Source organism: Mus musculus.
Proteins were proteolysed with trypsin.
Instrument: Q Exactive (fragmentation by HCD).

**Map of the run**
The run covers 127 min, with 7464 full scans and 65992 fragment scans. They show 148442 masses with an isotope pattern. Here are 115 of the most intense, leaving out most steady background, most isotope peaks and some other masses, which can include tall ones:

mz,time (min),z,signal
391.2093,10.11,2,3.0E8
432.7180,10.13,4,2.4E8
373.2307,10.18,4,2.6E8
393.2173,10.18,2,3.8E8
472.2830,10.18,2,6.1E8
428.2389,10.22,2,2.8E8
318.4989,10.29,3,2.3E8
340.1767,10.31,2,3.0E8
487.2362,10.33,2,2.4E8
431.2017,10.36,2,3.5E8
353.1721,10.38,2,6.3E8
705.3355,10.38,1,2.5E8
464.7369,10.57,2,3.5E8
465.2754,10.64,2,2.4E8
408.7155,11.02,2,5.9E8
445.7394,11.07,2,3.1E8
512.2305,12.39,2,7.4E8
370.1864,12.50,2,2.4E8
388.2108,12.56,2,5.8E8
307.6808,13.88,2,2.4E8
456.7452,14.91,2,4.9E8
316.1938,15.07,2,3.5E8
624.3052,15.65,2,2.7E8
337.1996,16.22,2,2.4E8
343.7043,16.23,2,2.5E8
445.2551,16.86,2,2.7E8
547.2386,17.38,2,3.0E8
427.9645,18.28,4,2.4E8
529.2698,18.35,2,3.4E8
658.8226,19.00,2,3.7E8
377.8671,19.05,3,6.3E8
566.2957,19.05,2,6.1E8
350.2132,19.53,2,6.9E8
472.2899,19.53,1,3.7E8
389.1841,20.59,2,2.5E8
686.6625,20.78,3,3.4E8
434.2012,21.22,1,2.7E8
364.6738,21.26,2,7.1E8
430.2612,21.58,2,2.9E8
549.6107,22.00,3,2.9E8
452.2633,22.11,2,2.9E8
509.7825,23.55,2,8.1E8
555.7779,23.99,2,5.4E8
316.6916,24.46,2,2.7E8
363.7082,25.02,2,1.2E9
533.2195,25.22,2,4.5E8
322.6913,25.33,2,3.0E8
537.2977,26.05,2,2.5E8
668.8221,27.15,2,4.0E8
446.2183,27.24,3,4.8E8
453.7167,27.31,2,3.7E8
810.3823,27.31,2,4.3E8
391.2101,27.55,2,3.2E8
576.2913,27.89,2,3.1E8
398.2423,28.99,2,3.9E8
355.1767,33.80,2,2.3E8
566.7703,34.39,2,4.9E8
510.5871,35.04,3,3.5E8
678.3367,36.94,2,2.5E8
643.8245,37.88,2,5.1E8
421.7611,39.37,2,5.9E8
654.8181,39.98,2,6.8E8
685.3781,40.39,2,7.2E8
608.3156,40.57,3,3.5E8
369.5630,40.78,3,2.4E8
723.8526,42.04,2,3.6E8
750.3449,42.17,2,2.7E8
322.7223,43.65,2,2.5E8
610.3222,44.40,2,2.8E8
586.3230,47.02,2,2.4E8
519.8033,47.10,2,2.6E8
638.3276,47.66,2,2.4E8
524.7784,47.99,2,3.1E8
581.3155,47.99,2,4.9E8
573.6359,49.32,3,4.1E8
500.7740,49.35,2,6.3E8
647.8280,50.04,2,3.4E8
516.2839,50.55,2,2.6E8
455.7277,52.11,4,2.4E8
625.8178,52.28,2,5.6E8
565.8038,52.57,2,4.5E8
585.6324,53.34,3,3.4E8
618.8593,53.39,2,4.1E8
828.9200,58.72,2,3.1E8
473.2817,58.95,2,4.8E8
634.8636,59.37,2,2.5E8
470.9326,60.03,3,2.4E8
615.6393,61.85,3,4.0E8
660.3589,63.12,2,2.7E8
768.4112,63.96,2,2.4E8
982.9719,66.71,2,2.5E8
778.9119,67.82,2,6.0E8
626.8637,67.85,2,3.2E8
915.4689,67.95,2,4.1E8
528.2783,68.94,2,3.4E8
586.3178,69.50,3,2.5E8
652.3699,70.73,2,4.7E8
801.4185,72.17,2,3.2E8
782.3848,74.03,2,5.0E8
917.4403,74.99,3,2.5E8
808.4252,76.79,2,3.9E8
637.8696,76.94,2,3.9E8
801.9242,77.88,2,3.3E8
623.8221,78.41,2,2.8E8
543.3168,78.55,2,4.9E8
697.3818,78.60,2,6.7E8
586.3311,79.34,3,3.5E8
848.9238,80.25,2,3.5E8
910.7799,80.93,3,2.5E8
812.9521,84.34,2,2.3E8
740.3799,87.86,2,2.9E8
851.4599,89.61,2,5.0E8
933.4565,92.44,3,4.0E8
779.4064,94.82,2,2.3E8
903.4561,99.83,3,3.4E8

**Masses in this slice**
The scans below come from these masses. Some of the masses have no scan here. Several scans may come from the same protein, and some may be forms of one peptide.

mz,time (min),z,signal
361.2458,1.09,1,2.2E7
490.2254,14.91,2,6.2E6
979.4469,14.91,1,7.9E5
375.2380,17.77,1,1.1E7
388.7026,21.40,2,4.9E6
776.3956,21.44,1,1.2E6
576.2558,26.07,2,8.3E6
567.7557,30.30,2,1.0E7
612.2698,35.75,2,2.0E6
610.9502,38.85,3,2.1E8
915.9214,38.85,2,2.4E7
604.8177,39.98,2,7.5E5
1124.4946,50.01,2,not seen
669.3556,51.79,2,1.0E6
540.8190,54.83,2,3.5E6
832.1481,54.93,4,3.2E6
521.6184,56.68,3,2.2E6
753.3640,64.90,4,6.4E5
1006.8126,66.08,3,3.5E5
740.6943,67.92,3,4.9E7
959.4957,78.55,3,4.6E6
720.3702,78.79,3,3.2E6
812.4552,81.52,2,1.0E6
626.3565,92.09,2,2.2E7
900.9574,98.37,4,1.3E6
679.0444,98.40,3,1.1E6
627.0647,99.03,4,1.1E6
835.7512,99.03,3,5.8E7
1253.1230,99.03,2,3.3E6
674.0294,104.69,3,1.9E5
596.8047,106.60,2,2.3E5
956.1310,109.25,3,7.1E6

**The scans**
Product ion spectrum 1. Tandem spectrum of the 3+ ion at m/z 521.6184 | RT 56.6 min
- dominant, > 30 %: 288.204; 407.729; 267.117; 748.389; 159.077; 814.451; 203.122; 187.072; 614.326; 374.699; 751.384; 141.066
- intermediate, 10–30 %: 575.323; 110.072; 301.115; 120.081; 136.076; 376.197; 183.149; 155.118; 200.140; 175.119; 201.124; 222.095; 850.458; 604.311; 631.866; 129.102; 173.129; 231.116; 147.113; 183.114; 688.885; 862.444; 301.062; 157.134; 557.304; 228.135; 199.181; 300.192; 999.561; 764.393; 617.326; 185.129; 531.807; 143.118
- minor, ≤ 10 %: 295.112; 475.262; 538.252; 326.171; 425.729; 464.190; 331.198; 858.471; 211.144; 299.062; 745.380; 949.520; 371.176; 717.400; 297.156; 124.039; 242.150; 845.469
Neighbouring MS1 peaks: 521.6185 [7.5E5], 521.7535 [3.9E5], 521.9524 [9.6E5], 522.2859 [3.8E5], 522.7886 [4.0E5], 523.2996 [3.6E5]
Fragment ions:
110.072: imm. H
159.077: a2
175.119: y1
187.072: b2
288.204: y2
300.192: internal SLV
301.115: b3
376.197: y7^2+
425.729: y8^2+
475.262: b9^2+
531.807: y10^2+
557.304: y5
575.323: y11^2+
631.866: y12^2+
688.885: y13^2+
751.384: y7
850.458: y8
949.520: b9
First choice: GENLSLVVHGPGDIR - very high, 99%
Source protein: Sorbitol dehydrogenase (Sord, Q64442)

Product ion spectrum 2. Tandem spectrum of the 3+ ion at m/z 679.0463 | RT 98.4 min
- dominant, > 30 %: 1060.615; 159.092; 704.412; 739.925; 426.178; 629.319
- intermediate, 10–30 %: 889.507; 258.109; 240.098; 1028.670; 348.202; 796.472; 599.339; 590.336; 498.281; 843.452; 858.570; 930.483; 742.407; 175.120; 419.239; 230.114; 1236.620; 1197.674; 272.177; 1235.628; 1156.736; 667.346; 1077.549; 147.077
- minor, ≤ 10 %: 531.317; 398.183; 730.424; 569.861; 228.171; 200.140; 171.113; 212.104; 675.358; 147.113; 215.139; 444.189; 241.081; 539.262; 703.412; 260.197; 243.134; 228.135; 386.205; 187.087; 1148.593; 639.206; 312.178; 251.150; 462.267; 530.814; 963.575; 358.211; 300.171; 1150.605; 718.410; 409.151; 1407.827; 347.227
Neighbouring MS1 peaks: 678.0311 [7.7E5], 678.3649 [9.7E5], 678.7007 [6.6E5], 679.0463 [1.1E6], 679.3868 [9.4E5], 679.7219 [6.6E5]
Fragment ions:
159.092: imm. W
175.120: y1
230.114: a2
240.098: b2-18
241.081: b2-17
251.150: internal LH
258.109: b2
272.177: internal WL-28
300.171: internal WL
348.202: internal PLH
358.211: y3-17
419.239: internal APLH
426.178: b3-18
444.189: b3
462.267: y4
530.814: y9^2+
531.317: y14^3+
539.262: b4-18
590.336: y5
599.339: y10^2+
703.412: y6
704.412: y12^2+
739.925: y13^2+
796.472: y14^2+
889.507: y15^2+
963.575: y8
1060.615: y9
1197.674: y10
1407.827: y12
First choice: EQWLAPLHPFLLQSISR - very high, 99%
Source protein: RasGAP-activating-like protein 1 (Rasal1, Q9Z268)
Probable second peptide in the scan: LGNTQGIISAFSTIMSVHR, 3+, precursor 678.03. Ions: b2 171.113, y2 312.178, b4 386.205, y4 498.281, y5 629.319, y6 742.407, y7 843.452, y8 930.483, y9 1077.549, y10 1148.593, y11 1235.628

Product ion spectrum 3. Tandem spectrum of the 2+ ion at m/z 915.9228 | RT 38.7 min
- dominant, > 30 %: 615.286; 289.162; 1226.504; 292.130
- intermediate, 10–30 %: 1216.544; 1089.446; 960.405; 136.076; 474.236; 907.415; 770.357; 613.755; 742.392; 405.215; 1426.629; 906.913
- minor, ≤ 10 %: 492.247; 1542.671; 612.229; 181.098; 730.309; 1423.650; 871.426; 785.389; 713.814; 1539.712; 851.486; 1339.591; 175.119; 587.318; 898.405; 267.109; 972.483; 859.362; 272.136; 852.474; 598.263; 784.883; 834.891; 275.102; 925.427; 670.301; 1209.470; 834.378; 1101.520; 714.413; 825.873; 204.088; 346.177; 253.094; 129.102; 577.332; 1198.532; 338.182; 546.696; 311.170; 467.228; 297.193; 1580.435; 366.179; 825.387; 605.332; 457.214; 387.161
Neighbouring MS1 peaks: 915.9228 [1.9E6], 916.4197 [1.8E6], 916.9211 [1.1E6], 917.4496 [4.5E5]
Fragment ions:
136.076: imm. Y
175.119: y1
267.109: internal HE
272.136: y2-17
275.102: b2-17
289.162: y2
292.130: b2
338.182: internal SIH
387.161: y3-17
405.215: b3
467.228: internal SIHE
474.236: b4-18
492.247: b4
577.332: a5
587.318: b5-18
598.263: y5-17
605.332: b5
613.755: y10^2+
615.286: y5
670.301: y11^2+
713.814: y12^2+
730.309: y6
742.392: b6
770.357: y13^2+
825.387: y14-18^2+
825.873: y14-17^2+
834.378: y14^2+
859.362: y7
871.426: b7
906.913: p-18^2+
907.415: p-17^2+
960.405: y8
972.483: b8
1089.446: y9
1101.520: b9
1198.532: b10-18
1209.470: y10-17
1216.544: b10
1226.504: y10
1339.591: y11
1426.629: y12
1539.712: y13
1542.671: b13
First choice: YQLSIHETEDPNDNR - very high, 99%
Source protein: Sodium/potassium-transporting ATPase subunit alpha-3 (Atp1a3, Q6PIC6)

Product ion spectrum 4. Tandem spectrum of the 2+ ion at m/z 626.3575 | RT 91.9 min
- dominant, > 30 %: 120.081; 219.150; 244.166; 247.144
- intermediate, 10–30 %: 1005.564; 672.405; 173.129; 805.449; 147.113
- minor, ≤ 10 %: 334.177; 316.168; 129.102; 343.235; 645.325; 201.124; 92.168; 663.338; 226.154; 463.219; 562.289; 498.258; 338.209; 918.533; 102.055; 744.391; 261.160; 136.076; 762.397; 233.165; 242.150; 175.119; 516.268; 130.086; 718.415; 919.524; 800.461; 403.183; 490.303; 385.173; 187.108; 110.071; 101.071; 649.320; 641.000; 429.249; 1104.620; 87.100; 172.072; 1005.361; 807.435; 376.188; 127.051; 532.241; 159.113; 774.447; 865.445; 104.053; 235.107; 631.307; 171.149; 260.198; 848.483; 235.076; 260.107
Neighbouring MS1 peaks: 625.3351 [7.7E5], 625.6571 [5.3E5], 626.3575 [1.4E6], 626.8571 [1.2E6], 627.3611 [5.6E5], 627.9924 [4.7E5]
Fragment ions:
120.081: imm. F
129.102: y1-18
130.086: y1-17
147.113: y1
159.113: internal VS-28
173.129: internal SI-28
187.108: internal VS
201.124: internal SI
219.150: a2
226.154: y2-18
233.165: internal LF-28
244.166: y2
247.144: b2
261.160: internal LF
316.168: b3-18
334.177: b3
343.235: y3
376.188: internal DLF
403.183: internal SISD
429.249: b4-18
463.219: internal SDLF
490.303: y4
631.307: b6-18
649.320: b6
718.415: y6
744.391: b7-18
762.397: b7
805.449: y7
918.533: y8
1005.564: y9
First choice: FVSISDLFVPK - very high, 99%
Source protein: Rab GDP dissociation inhibitor beta (Gdi2, Q61598)

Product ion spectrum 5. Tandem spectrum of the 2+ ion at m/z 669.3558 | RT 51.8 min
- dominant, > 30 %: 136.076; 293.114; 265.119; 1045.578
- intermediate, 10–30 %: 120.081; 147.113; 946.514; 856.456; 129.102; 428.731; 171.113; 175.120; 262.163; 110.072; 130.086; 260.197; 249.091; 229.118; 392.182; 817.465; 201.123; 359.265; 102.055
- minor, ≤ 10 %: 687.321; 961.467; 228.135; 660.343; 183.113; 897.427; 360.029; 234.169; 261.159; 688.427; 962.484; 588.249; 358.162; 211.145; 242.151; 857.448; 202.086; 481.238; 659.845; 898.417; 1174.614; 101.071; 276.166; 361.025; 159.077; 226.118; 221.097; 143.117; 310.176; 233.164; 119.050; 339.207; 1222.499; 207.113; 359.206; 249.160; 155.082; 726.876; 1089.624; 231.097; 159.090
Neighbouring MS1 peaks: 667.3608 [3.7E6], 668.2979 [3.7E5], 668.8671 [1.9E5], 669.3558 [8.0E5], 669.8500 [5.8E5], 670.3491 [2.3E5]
Fragment ions:
102.055: imm. E
129.102: y1-18
130.086: y1-17
136.076: imm. Y
147.113: y1
201.123: internal EV-28
229.118: internal EV
231.097: internal ET
260.197: y2
265.119: a2
293.114: b2
358.162: internal EVE
359.265: y3
392.182: b3
660.343: p-18^2+
688.427: y6
817.465: y7
946.514: y8
1045.578: y9
1174.614: y10
First choice: YEVEETEVVIK - high, 90%
Source protein: Caldesmon 1 (Cald1, E9QA15)

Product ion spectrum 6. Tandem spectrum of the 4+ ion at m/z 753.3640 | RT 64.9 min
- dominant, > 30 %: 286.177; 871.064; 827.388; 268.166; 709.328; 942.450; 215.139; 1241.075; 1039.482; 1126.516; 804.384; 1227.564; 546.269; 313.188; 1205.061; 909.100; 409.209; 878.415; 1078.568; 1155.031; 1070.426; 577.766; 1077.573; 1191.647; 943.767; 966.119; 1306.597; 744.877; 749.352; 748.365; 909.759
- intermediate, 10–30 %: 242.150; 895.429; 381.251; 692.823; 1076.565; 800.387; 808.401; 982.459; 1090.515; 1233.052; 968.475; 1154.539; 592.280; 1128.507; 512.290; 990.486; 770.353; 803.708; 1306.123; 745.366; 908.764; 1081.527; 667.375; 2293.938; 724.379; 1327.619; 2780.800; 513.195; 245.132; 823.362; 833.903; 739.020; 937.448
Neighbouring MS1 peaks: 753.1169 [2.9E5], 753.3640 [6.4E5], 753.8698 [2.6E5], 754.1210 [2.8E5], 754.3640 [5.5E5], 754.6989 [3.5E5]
Fragment ions:
215.139: internal TL
245.132: internal LM
268.166: b3-18
286.177: b3
381.251: b4-18
409.209: y3
512.290: b5-18
546.269: y4
709.328: y5
770.353: y20^3+
808.401: y6
833.903: b15-18^2+
878.415: y7-17
895.429: y7
909.100: y24^3+
942.450: b9-18
982.459: y8
1039.482: y9
1090.515: y19^2+
1126.516: y10
1155.031: y20^2+
1227.564: y11
1241.075: y22^2+
1306.597: y23^2+
First choice: LATLMATEEGR(cit)PHFEVTSGSSVYHFDK - moderate, 75%
Source protein: Histone-lysine N-methyltransferase SETD7 (Setd7, Q8VHL1), if the peptide is right

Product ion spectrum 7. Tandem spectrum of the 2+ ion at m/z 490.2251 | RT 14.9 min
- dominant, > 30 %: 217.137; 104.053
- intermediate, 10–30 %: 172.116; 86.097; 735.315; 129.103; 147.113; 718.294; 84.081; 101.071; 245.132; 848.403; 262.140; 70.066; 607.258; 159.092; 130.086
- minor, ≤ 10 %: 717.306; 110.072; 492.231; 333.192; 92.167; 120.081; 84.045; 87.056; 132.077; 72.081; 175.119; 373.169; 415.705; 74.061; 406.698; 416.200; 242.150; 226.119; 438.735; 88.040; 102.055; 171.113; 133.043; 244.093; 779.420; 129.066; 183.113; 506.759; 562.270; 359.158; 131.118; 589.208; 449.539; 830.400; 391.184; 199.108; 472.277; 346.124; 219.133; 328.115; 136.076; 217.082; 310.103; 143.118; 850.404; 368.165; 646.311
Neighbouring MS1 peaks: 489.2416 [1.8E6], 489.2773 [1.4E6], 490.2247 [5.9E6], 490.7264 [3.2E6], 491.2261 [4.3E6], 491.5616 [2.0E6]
Fragment ions:
74.061: imm. T
84.045: imm. E-18
84.081: imm. K-17
86.097: imm. L/I
88.040: imm. D
101.071: imm. Q
102.055: imm. E
104.053: imm. M
129.103: y1-18
130.086: y1-17
147.113: y1
217.082: internal DT
217.137: a2
242.150: internal LQ
244.093: internal QD
245.132: b2
262.140: y2
328.115: internal DTE-18
346.124: internal DTE
359.158: y6-18^2+
368.165: y6^2+
373.169: y3-18
391.184: y3
492.231: y4
607.258: y5
717.306: y6-18
735.315: y6
830.400: y7-18
848.403: y7
First choice: MLQDTEDK - very high, 99%
Source protein: Actin-binding protein WASF1 (Wasf1, Q8R5H6) (or a close relative)

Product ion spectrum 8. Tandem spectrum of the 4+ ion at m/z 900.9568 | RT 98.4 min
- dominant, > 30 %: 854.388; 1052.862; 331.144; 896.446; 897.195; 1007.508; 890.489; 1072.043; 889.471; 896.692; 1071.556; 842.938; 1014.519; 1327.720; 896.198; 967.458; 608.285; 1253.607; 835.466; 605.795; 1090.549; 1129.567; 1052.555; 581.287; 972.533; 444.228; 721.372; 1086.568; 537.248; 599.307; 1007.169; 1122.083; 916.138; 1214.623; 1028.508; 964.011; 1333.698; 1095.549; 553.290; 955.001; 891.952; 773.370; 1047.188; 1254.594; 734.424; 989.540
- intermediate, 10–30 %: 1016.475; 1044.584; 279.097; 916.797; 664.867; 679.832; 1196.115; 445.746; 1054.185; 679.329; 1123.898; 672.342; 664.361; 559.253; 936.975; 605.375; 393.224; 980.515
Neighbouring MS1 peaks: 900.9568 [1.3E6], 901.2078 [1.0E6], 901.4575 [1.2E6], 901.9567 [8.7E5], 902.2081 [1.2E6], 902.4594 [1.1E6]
Fragment ions:
331.144: b3
393.224: y3
444.228: b4
553.290: a5
581.287: b5
599.307: y10-17^2+
605.375: y5
605.795: b11^2+
664.361: y11^2+
664.867: y11^2+ iso1
679.329: b12^2+
679.832: b12^2+ iso1
734.424: y6
773.370: b14^2+
835.466: y7
842.938: y14^2+
854.388: b8
890.489: y15-18^2+
896.446: p-18^4+
896.692: p-17^4+
955.001: y16-18^2+
964.011: y16^2+
967.458: b9
972.533: y8
1007.508: y26^3+
1016.475: b18^2+
1028.508: y17^2+
1072.043: y18^2+
1086.568: y9
1095.549: b10
1123.898: y29^3+
1196.115: y20^2+
1214.623: y10
1253.607: y21^2+
1327.720: y11
First choice: AC(cam)VIHGTDLKDFTSEQ(deam)IDEILQNHTEIVFAR - moderate, 70%; else AC(cam)VIHGTDLKDFTSEQIDEILQNHTEIVFAR at M+1 - very low, 25%
Either deamidation, or the instrument picked a heavier isotope.
Source protein: Sodium/potassium-transporting ATPase subunit alpha-3 (Atp1a3, Q6PIC6)

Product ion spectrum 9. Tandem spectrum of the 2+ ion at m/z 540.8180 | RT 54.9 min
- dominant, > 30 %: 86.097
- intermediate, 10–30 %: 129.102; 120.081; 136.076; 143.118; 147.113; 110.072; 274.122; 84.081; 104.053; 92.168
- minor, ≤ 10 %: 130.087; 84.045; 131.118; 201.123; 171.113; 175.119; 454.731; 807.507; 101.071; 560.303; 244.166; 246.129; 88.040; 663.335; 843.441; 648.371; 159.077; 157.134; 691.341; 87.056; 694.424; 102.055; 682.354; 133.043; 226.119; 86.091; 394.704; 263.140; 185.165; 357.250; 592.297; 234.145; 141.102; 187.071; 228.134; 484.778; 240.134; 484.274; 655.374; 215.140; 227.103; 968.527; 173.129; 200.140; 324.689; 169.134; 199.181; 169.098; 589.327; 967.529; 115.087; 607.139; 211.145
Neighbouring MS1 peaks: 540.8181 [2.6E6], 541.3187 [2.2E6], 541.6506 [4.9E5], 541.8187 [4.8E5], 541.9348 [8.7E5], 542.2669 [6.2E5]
Fragment ions:
84.081: imm. K-17
86.097: imm. L/I
110.072: imm. H
129.102: y1-18
130.087: y1-17
133.043: imm. C(cam)
147.113: y1
246.129: a2
274.122: b2
357.250: y3
484.274: y8^2+
484.778: y8^2+ iso1
694.424: y6
807.507: y7
967.529: y8
968.527: y8 iso1
First choice: IC(cam)ILSHPIK - moderate, 70%
Source protein: Rab GDP dissociation inhibitor beta (Gdi2, Q61598) (or a close relative), if the peptide is right

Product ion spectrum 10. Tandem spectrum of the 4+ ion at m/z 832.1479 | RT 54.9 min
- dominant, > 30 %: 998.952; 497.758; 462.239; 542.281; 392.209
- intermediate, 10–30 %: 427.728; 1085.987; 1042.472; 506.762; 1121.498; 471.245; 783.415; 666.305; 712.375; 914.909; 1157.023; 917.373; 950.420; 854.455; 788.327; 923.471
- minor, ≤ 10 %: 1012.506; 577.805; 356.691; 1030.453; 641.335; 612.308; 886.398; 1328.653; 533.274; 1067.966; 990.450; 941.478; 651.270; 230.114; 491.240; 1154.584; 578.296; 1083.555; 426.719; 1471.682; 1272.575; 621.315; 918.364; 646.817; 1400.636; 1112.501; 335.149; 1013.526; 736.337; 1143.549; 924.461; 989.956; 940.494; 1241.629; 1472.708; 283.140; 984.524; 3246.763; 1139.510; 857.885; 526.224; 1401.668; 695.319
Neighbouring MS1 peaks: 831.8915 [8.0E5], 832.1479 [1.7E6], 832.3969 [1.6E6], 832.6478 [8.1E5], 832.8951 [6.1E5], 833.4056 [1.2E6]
Fragment ions: none made
First choice: none found

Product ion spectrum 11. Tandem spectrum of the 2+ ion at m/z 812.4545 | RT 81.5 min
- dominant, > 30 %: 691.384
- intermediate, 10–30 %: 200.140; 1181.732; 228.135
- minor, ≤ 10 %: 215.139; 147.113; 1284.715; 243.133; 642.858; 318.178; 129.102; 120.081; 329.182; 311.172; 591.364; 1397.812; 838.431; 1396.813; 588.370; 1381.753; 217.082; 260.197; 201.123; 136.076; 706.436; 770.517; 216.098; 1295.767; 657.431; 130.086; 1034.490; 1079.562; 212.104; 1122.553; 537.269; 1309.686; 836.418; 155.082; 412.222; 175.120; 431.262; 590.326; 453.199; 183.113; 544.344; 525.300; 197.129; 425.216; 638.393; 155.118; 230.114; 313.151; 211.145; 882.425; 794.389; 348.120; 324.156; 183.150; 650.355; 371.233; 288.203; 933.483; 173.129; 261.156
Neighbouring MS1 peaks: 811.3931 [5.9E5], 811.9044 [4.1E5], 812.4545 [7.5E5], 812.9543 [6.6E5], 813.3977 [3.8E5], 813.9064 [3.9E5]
Fragment ions:
129.102: y1-18
130.086: y1-17
147.113: y1
173.129: internal SL-28
183.113: internal SL-18
183.150: internal LP-28
201.123: internal SL
211.145: internal LP
215.139: a2
243.133: b2
260.197: y2
324.156: internal PPE
371.233: y3-17
453.199: internal PPEE
588.370: y5
642.858: y11^2+
691.384: y12^2+
1284.715: y11
1381.753: y12
First choice: ELPPEEELVSLQLK - high, 90%
Source protein: Neuroligin-2 (Nlgn2, Q69ZK9)
Probable second peptide in the scan: NLTNPNTVIILIGNK, 2+, precursor 812.49. Ions: b2 228.135, y2 261.156, y3 318.178, b3 329.182, y4 431.262, y5 544.344, y6 657.431, y7 770.517, y11 1181.732, y12 1295.767, y13 1396.813

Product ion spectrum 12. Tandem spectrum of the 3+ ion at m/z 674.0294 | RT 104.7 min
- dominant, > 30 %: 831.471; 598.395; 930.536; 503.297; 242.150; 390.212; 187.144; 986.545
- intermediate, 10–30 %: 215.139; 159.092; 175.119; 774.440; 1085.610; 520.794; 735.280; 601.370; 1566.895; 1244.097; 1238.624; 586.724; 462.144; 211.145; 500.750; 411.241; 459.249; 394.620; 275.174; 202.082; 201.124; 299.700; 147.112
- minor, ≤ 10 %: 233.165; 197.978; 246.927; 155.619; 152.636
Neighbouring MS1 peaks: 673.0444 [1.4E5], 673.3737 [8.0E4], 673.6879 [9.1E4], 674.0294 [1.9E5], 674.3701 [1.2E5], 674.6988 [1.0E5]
Fragment ions:
147.112: y1
187.144: a2
215.139: b2
275.174: y2
299.700: y5^2+
598.395: y5
986.545: y8
1085.610: y9
First choice: TLTGNTFSLVDC(cam)IPLLQK - high, 90%
Source protein: Huntingtin (Htt, P42859)

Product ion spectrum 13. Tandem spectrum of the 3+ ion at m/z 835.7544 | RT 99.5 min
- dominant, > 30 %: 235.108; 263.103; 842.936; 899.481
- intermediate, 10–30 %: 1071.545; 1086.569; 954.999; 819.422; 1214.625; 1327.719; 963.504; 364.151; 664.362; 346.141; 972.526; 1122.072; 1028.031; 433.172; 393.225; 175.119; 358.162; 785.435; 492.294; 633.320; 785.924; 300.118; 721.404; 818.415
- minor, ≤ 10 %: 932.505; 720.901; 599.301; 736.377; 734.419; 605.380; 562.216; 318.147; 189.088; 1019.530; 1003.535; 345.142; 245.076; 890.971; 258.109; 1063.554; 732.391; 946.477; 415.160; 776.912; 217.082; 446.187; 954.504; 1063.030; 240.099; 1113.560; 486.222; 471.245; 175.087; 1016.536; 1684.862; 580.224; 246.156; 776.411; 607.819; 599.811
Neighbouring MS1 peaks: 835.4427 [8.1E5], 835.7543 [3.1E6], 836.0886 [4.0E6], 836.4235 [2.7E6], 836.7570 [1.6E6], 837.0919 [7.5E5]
Fragment ions:
175.119: y1
189.088: internal TS
217.082: internal SE
235.108: a2
240.099: internal EQ-18
245.076: internal DE
246.156: y2
258.109: internal EQ
263.103: b2
345.142: internal SEQ
346.141: b3-18
358.162: internal IDE
364.151: b3
393.225: y3
433.172: b4-18
446.187: internal TSEQ
471.245: internal IDEI
486.222: internal EQID
492.294: y4
562.216: b5-18
580.224: b5
599.301: y10-17^2+
605.380: y5
607.819: y10^2+
664.362: y11^2+
720.901: y12^2+
721.404: y12^2+ iso1
734.419: y6
776.411: y13-18^2+
776.912: y13-17^2+
842.936: y14^2+
890.971: y15-17^2+
899.481: y15^2+
954.999: y16-17^2+
963.504: y16^2+
972.526: y8
1028.031: y17^2+
1063.030: y18-17^2+
1071.545: y18^2+
1086.569: y9
1113.560: y19-17^2+
1122.072: y19^2+
1214.625: y10
1327.719: y11
1684.862: y14
First choice: DFTSEQIDEILQNHTEIVFAR - very high, 99%
Source protein: Sodium/potassium-transporting ATPase subunit alpha-3 (Atp1a3, Q6PIC6)

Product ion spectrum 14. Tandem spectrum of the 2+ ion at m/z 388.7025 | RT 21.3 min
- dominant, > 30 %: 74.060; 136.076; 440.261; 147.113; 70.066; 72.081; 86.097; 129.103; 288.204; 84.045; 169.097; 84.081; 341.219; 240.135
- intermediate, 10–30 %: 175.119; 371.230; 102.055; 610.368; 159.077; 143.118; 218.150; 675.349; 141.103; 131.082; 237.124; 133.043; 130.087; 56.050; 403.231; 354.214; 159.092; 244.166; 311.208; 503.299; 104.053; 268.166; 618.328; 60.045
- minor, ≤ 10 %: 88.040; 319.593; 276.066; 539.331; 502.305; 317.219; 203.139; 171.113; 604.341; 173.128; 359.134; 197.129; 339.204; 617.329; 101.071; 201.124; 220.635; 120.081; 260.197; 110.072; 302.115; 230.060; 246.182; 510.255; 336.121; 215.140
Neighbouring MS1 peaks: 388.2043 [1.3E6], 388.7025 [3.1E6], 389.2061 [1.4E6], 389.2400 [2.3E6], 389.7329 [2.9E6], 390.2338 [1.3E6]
Fragment ions:
72.081: imm. V
74.060: a1
84.081: imm. K-17
88.040: imm. D
129.103: y1-18
130.087: y1-17
131.082: a2
147.113: y1
159.077: b2
159.092: imm. W
201.124: y2-17
218.150: y2
317.219: y3
359.134: internal GDW
503.299: y4
618.328: y5
675.349: y6
First choice: TGDWVAK - very high, 99%
Source protein: Isoaspartyl peptidase/L-asparaginase (Asrgl1, Q8C0M9)

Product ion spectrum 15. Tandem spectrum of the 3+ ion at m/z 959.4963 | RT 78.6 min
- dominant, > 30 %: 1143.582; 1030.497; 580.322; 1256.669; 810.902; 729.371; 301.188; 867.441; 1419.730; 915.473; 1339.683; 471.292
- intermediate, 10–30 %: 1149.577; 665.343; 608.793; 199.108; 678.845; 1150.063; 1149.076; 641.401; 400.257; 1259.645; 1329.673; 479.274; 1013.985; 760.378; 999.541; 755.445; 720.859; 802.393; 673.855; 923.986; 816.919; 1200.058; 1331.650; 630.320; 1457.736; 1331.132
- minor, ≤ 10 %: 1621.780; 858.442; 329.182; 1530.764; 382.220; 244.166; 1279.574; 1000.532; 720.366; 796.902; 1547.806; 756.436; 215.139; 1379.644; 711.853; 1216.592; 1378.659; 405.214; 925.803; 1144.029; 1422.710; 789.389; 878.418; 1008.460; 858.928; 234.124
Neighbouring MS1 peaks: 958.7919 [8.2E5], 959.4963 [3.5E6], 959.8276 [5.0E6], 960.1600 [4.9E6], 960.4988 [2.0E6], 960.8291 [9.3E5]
Fragment ions:
199.108: b2
244.166: y2
301.188: y3
382.220: internal PQR
400.257: y4
405.214: internal LQY
471.292: y5
479.274: internal PPQR
580.322: b5
608.793: b11^2+
641.401: y7
665.343: b12^2+
720.366: b13-18^2+
720.859: b13-17^2+
729.371: b13^2+
755.445: y8
802.393: b14-17^2+
810.902: b14^2+
858.442: b15-18^2+
858.928: b15-17^2+
867.441: b15^2+
915.473: y9
923.986: b16^2+
925.803: y25^3+
999.541: b9
1030.497: y10
1143.582: y11
1149.076: y21^2+
1149.577: y21^2+ iso1
1216.592: b11
1256.669: y12
1329.673: b12
1339.683: y24^2+
1419.730: y13
1457.736: b13
1530.764: y14-17
1547.806: y14
First choice: TPPQRPPPQGC(cam)LQYILDC(cam)NGIAVGPK - very high, 99%
Source protein: Isoform IIb of Synapsin-2 (Syn2, Q64332-2)

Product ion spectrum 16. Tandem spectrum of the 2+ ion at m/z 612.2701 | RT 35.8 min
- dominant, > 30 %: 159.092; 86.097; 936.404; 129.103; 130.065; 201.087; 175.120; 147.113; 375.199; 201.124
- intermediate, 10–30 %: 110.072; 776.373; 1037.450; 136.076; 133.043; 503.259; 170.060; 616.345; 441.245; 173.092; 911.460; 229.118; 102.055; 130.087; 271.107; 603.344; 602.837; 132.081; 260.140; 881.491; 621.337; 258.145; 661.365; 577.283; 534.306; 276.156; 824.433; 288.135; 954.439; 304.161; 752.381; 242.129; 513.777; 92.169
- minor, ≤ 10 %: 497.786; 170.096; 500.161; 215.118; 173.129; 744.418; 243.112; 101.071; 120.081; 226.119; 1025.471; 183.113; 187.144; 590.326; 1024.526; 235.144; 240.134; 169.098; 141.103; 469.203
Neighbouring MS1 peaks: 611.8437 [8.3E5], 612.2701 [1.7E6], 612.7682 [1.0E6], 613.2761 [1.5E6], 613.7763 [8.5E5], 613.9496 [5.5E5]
Fragment ions:
86.097: imm. L/I
101.071: imm. Q
102.055: imm. E
133.043: imm. C(cam)
159.092: imm. W
175.120: y1
260.140: a2
288.135: b2
304.161: y2
375.199: y3
503.259: y4
616.345: y5
776.373: y6
936.404: y7
1037.450: y8
First choice: WTC(cam)C(cam)LQAER - very high, 99%
Source protein: RasGAP-activating-like protein 1 (Rasal1, Q9Z268)

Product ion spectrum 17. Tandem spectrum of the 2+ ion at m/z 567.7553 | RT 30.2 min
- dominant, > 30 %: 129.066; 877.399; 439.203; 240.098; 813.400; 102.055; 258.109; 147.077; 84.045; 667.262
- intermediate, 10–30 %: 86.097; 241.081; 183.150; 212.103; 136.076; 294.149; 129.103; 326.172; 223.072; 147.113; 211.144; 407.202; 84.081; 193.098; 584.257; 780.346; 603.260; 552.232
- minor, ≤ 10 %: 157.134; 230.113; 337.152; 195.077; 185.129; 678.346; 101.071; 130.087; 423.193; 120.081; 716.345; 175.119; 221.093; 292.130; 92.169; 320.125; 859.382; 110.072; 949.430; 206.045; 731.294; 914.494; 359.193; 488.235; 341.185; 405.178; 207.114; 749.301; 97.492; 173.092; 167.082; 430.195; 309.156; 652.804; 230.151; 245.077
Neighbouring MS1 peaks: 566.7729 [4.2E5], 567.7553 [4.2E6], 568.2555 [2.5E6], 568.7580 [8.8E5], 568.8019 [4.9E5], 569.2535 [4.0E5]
Fragment ions:
84.045: imm. E-18
84.081: imm. K-17
86.097: imm. L/I
101.071: imm. Q
102.055: a1
129.103: y1-18
130.087: y1-17
147.113: y1
183.150: internal PL-28
211.144: internal PL
230.113: a2
230.151: y2-64
240.098: b2-18
241.081: b2-17
245.077: internal DE
258.109: b2
294.149: y2
326.172: internal PLD
337.152: b3-18
359.193: y3-64
405.178: y3-18
407.202: y7-64^2+
423.193: y3
430.195: y7-18^2+
439.203: y7^2+
488.235: y4-64
552.232: y4
584.257: internal PLDEE
603.260: y5-64
667.262: y5
716.345: y6-64
731.294: internal PLDEEM(ox)
780.346: y6
813.400: y7-64
859.382: y7-18
877.399: y7
First choice: EQPLDEEM(ox)K - very high, 99%
Source protein: Sodium/potassium-transporting ATPase subunit alpha-3 (Atp1a3, Q6PIC6)

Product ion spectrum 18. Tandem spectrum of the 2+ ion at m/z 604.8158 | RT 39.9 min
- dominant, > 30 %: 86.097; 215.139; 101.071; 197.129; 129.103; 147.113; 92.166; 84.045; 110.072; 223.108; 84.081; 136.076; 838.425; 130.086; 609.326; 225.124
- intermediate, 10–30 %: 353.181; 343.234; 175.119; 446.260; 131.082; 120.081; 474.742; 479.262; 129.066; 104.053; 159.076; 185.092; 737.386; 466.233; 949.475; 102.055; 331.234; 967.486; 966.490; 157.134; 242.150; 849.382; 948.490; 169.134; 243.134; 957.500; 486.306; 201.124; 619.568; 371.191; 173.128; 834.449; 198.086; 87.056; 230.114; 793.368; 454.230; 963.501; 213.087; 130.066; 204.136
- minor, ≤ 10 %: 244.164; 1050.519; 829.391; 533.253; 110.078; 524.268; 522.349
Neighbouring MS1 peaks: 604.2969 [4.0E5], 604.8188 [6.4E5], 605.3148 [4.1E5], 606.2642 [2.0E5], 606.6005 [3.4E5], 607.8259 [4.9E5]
Fragment ions:
84.045: imm. E-18
84.081: imm. K-17
86.097: imm. L/I
101.071: imm. Q
102.055: a1
129.103: y1-18
130.086: y1-17
136.076: imm. Y
147.113: y1
215.139: a2
225.124: b2-18
243.134: b2
331.234: y3
353.181: b3-18
371.191: b3
446.260: y4
454.230: b4-18
474.742: y8-18^2+
609.326: y5
737.386: y6
838.425: y7
948.490: y8-18
949.475: y8-17
966.490: y8
967.486: y8 iso1
First choice: ELQTQYDALK - very high, 99%
Source protein: Unconventional myosin-XVIIIa (Myo18a, Q9JMH9)

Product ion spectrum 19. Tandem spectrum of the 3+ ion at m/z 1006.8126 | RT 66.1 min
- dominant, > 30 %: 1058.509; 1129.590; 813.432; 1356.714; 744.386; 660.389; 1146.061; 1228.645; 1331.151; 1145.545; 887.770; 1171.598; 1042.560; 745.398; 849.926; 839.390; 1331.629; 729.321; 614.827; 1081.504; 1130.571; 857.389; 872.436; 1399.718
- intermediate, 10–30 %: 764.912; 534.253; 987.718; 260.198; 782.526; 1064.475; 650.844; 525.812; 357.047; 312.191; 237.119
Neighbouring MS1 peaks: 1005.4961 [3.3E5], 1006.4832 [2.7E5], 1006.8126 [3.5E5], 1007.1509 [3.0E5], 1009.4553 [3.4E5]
Fragment ions:
260.198: y2
614.827: y12^2+
729.321: b7
849.926: y17^2+
857.389: b9
1042.560: y10
1081.504: y22^2+
1129.590: y11
1145.545: y24^2+
1228.645: y12
1356.714: y14
First choice: VGDSPC(cam)IGAGGYADN(deam)NLGAVSTTGHGESILK - low, 45%; else VGDSPC(cam)IGAGGYADNN(deam)LGAVSTTGHGESILK - low, 40%
These differ only in where the modification sits.
Source protein: Isoaspartyl peptidase/L-asparaginase (Asrgl1, Q8C0M9)

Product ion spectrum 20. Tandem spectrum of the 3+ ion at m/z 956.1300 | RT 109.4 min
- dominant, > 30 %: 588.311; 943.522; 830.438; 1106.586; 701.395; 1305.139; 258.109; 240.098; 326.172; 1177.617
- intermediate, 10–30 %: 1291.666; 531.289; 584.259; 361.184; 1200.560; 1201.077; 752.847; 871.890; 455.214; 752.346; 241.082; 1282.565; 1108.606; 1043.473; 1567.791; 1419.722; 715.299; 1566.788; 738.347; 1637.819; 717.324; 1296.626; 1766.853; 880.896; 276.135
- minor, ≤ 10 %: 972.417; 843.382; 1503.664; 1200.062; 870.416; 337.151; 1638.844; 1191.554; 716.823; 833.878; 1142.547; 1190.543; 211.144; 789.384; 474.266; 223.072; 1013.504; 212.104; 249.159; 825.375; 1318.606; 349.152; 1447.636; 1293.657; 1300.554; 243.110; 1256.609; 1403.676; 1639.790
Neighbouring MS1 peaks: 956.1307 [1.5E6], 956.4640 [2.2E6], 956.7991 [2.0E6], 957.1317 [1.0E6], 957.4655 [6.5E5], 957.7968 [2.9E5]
Fragment ions:
211.144: internal PL
240.098: b2-18
241.082: b2-17
243.110: internal QN
258.109: b2
276.135: internal FQ
326.172: internal PLD
337.151: b3-18
349.152: internal NAY
361.184: y3
455.214: internal PLDE
474.266: y4
531.289: y5
584.259: internal PLDEE
588.311: y6
701.395: y7
715.299: internal PLDEEM
830.438: y8
871.890: b15-18^2+
880.896: b15^2+
943.522: y9
1013.504: y18^2+
1106.586: y10
1142.547: y20^2+
1177.617: y11
1191.554: y21-17^2+
1200.062: y21^2+
1200.560: y21^2+ iso1
1256.609: y22^2+
1282.565: b11-18
1291.666: y12
1296.626: y23-17^2+
1300.554: b11
1305.139: y23^2+
1419.722: y13
1447.636: b12
1566.788: y14
1567.791: y14 iso1
1637.819: y15
1766.853: y16
First choice: EQPLDEEMKEAFQNAYLELGGLGER - very high, 99%
Source protein: Sodium/potassium-transporting ATPase subunit alpha-3 (Atp1a3, Q6PIC6)

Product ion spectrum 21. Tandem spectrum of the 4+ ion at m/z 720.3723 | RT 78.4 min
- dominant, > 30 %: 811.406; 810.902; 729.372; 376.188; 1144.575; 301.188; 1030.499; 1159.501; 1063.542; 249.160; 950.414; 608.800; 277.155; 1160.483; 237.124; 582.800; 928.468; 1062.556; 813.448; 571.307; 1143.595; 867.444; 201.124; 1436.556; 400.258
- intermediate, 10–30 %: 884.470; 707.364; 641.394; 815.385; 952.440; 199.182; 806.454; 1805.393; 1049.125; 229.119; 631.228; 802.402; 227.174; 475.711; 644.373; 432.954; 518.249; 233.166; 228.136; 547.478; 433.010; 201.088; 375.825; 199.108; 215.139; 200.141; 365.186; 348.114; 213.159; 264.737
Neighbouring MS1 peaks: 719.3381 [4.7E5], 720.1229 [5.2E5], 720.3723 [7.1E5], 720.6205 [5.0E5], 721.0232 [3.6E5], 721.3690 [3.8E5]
Fragment ions:
199.108: b2
228.136: internal AVG
301.188: y3
400.258: y4
608.800: b11^2+
641.394: y7
729.372: b13^2+
810.902: b14^2+
811.406: b14^2+ iso1
867.444: b15^2+
1030.499: y10
1143.595: y11
First choice: TPPQRPPPQGC(cam)LQYILDC(cam)NGIAVGPK at M+2 - moderate, 75%; else TPPQRPPPQGC(cam)LQYILDC(cam)N(deam)GIAVGPK at M+1 - very low, 15%
Either deamidation, or the instrument picked a heavier isotope.
Source protein: Isoform IIb of Synapsin-2 (Syn2, Q64332-2)

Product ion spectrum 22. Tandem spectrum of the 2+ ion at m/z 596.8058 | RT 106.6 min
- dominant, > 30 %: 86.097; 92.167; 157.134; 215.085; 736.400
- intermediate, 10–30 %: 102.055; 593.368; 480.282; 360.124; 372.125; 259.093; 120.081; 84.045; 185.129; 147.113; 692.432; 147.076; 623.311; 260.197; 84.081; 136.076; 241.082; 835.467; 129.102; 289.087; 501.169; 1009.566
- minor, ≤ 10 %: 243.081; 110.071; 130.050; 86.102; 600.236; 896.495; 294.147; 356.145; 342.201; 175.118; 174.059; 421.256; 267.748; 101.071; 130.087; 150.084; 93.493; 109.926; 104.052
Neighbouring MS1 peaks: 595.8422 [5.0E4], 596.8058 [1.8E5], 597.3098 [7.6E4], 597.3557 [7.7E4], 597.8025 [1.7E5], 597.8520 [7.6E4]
Fragment ions:
84.045: imm. E-18
84.081: imm. K-17
86.097: imm. L/I
102.055: imm. E
129.102: y1-18
130.087: y1-17
136.076: imm. Y
147.113: y1
215.085: a2
243.081: b2
260.197: y2
342.201: internal EVL
372.125: b3
480.282: y4
501.169: b4
593.368: y5
600.236: b5
692.432: y6
First choice: C(pyrocam)VEEVLGYLK - moderate, 75%
Source protein: Huntingtin (Htt, P42859), if the peptide is right

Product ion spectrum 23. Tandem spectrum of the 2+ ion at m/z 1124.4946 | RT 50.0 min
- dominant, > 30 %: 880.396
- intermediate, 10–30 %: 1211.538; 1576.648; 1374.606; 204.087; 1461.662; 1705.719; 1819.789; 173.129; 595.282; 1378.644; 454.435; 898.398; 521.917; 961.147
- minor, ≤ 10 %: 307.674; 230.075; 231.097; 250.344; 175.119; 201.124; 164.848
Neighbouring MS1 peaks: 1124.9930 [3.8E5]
Fragment ions:
173.129: a2
175.119: y1
201.124: b2
230.075: internal ND
595.282: y4
880.396: y6-18
898.398: y6
1211.538: y9
1374.606: y10
1461.662: y11
1576.648: y12
1705.719: y13
First choice: TVNDLEDSYGQQW(ox)TYEQR - moderate, 70%
Source protein: Sodium/potassium-transporting ATPase subunit alpha-3 (Atp1a3, Q6PIC6), if the peptide is right

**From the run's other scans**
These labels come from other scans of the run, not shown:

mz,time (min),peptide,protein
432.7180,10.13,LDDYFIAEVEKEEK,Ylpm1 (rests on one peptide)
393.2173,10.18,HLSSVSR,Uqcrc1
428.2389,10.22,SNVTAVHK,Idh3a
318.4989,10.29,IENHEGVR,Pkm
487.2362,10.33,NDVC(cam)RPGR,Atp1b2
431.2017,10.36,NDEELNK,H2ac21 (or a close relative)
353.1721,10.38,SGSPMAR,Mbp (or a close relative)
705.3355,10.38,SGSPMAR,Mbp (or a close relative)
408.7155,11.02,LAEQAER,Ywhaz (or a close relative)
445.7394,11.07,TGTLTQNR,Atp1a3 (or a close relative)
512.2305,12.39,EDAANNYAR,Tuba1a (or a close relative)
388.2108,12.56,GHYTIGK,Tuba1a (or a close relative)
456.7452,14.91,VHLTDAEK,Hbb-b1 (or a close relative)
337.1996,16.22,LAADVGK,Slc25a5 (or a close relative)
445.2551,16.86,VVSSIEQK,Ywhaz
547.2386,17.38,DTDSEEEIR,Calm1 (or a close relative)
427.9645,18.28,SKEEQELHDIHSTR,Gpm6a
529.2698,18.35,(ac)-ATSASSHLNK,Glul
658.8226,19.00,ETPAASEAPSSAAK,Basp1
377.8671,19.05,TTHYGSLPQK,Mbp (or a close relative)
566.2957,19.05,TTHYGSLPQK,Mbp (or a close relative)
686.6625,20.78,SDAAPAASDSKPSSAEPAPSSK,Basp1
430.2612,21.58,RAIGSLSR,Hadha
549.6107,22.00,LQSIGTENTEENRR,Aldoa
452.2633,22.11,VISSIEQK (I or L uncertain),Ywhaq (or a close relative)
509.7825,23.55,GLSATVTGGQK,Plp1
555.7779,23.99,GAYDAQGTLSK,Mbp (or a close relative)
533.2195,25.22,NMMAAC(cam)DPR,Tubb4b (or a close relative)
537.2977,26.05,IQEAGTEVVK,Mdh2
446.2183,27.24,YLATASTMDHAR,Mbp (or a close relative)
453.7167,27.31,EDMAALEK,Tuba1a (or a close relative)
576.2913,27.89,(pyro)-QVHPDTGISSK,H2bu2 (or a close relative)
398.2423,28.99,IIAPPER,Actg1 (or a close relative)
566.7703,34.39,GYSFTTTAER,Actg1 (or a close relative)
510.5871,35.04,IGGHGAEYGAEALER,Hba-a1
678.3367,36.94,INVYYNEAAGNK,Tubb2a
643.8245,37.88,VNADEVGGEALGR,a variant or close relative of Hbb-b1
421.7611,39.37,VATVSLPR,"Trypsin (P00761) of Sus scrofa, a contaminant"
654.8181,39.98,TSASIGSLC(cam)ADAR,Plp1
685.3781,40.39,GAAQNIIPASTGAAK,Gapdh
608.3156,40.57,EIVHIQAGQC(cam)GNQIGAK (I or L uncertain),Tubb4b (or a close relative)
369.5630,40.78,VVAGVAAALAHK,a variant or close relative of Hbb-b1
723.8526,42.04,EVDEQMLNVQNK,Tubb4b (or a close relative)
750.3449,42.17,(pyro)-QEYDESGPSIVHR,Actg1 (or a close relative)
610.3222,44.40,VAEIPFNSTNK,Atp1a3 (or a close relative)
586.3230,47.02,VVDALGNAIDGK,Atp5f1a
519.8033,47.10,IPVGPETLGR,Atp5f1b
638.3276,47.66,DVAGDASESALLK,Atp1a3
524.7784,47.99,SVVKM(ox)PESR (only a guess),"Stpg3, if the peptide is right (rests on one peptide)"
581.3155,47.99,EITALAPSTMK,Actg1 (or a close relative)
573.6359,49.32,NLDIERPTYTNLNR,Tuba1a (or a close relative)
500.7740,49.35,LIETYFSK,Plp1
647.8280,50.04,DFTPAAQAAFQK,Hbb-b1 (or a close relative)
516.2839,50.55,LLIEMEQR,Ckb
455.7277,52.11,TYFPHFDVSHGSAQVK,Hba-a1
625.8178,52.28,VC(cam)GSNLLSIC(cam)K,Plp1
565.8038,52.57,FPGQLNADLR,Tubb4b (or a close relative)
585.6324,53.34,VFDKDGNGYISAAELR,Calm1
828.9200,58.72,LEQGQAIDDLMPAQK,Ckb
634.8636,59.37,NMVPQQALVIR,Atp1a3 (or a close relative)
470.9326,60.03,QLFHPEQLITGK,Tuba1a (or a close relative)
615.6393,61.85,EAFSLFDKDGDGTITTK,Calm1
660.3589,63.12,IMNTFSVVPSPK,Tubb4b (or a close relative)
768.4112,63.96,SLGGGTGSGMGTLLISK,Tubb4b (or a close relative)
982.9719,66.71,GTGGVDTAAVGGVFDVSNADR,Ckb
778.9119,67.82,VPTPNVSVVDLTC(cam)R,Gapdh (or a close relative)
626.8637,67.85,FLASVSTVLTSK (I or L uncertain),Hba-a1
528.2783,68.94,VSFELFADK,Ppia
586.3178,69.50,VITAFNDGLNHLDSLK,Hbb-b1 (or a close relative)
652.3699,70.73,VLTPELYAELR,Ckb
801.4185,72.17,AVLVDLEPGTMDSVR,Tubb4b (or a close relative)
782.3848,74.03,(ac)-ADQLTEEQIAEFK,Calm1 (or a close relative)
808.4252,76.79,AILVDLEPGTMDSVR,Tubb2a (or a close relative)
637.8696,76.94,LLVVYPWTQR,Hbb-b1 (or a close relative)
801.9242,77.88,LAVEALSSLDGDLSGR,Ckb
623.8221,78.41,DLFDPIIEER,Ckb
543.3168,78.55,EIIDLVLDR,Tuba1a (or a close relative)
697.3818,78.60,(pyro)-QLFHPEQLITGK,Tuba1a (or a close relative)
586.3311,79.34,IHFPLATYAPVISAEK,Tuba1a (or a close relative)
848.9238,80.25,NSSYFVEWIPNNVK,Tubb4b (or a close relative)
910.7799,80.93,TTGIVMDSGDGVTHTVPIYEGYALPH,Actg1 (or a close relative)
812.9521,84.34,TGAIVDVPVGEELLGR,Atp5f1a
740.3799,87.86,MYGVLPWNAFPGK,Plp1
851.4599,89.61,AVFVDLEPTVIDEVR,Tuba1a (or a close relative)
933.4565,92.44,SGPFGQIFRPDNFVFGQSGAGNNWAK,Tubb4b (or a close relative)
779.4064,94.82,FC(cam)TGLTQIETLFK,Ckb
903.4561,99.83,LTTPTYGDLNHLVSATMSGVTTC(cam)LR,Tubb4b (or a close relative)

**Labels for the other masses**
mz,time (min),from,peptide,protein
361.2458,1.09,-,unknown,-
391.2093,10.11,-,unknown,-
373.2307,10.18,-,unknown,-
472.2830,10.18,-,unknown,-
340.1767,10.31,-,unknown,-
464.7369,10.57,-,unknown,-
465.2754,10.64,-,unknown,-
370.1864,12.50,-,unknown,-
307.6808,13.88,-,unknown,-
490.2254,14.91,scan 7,MLQDTEDK,Wasf1 (or a close relative)
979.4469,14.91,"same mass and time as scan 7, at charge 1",MLQDTEDK,Wasf1 (or a close relative)
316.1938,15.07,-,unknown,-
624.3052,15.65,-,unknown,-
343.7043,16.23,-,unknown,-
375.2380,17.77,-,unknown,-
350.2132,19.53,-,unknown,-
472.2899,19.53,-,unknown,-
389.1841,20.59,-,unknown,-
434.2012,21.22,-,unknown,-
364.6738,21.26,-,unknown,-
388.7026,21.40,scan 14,TGDWVAK,Asrgl1
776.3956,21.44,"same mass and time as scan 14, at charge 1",TGDWVAK,Asrgl1
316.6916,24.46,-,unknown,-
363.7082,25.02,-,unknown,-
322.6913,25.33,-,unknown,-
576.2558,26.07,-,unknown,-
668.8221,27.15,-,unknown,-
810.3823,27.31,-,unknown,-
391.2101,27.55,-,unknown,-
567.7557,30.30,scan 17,EQPLDEEM(ox)K,Atp1a3
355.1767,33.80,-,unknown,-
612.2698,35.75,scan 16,WTC(cam)C(cam)LQAER,Rasal1
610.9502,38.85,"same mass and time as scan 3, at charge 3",YQLSIHETEDPNDNR,Atp1a3
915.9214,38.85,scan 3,YQLSIHETEDPNDNR,Atp1a3
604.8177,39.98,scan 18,ELQTQYDALK,Myo18a
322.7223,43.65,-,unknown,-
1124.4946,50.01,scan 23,TVNDLEDSYGQQW(ox)TYEQR (uncertain),"Atp1a3, if the peptide is right"
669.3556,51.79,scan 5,YEVEETEVVIK,Cald1
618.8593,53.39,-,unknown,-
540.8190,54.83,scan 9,IC(cam)ILSHPIK (uncertain),"Gdi2 (or a close relative), if the peptide is right"
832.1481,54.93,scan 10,unknown,-
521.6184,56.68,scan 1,GENLSLVVHGPGDIR,Sord
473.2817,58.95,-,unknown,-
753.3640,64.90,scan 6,LATLMATEEGR(cit)PHFEVTSGSSVYHFDK (uncertain),"Setd7, if the peptide is right"
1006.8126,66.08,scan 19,VGDSPC(cam)IGAGGYADN(deam)NLGAVSTTGHGESILK (site uncertain),Asrgl1
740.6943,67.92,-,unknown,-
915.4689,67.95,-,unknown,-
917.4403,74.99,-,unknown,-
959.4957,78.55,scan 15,TPPQRPPPQGC(cam)LQYILDC(cam)NGIAVGPK,Syn2
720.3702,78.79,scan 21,TPPQRPPPQGC(cam)LQYILDC(cam)NGIAVGPK at M+2 (uncertain),Syn2
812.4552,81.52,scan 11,ELPPEEELVSLQLK,Nlgn2
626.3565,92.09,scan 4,FVSISDLFVPK,Gdi2
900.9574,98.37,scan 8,AC(cam)VIHGTDLKDFTSEQ(deam)IDEILQNHTEIVFAR (uncertain),Atp1a3
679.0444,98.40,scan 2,EQWLAPLHPFLLQSISR,Rasal1
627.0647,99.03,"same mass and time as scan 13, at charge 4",DFTSEQIDEILQNHTEIVFAR,Atp1a3
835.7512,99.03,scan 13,DFTSEQIDEILQNHTEIVFAR,Atp1a3
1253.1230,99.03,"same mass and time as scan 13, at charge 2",DFTSEQIDEILQNHTEIVFAR,Atp1a3
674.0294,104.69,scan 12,TLTGNTFSLVDC(cam)IPLLQK,Htt
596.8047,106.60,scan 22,C(pyrocam)VEEVLGYLK (uncertain),"Htt, if the peptide is right"
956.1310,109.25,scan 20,EQPLDEEMKEAFQNAYLELGGLGER,Atp1a3

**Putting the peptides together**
- Scans 2 and 16: 2 peptides of RasGAP-activating-like protein 1 (Rasal1, Q9Z268). These scans cover residues 520-536 and 691-699 of its 799 residues.
- Scans 3, 8, 13, 17 and 20: 5 peptides of Sodium/potassium-transporting ATPase subunit alpha-3 (Atp1a3, Q6PIC6). These scans cover residues 478-492, 517-541 and 652-682 of its 1013 residues. Scan 23 may belong here too.
- Scans 14 and 19: 2 peptides of Isoaspartyl peptidase/L-asparaginase (Asrgl1, Q8C0M9). These scans cover residues 214-244 and 288-294 of its 326 residues.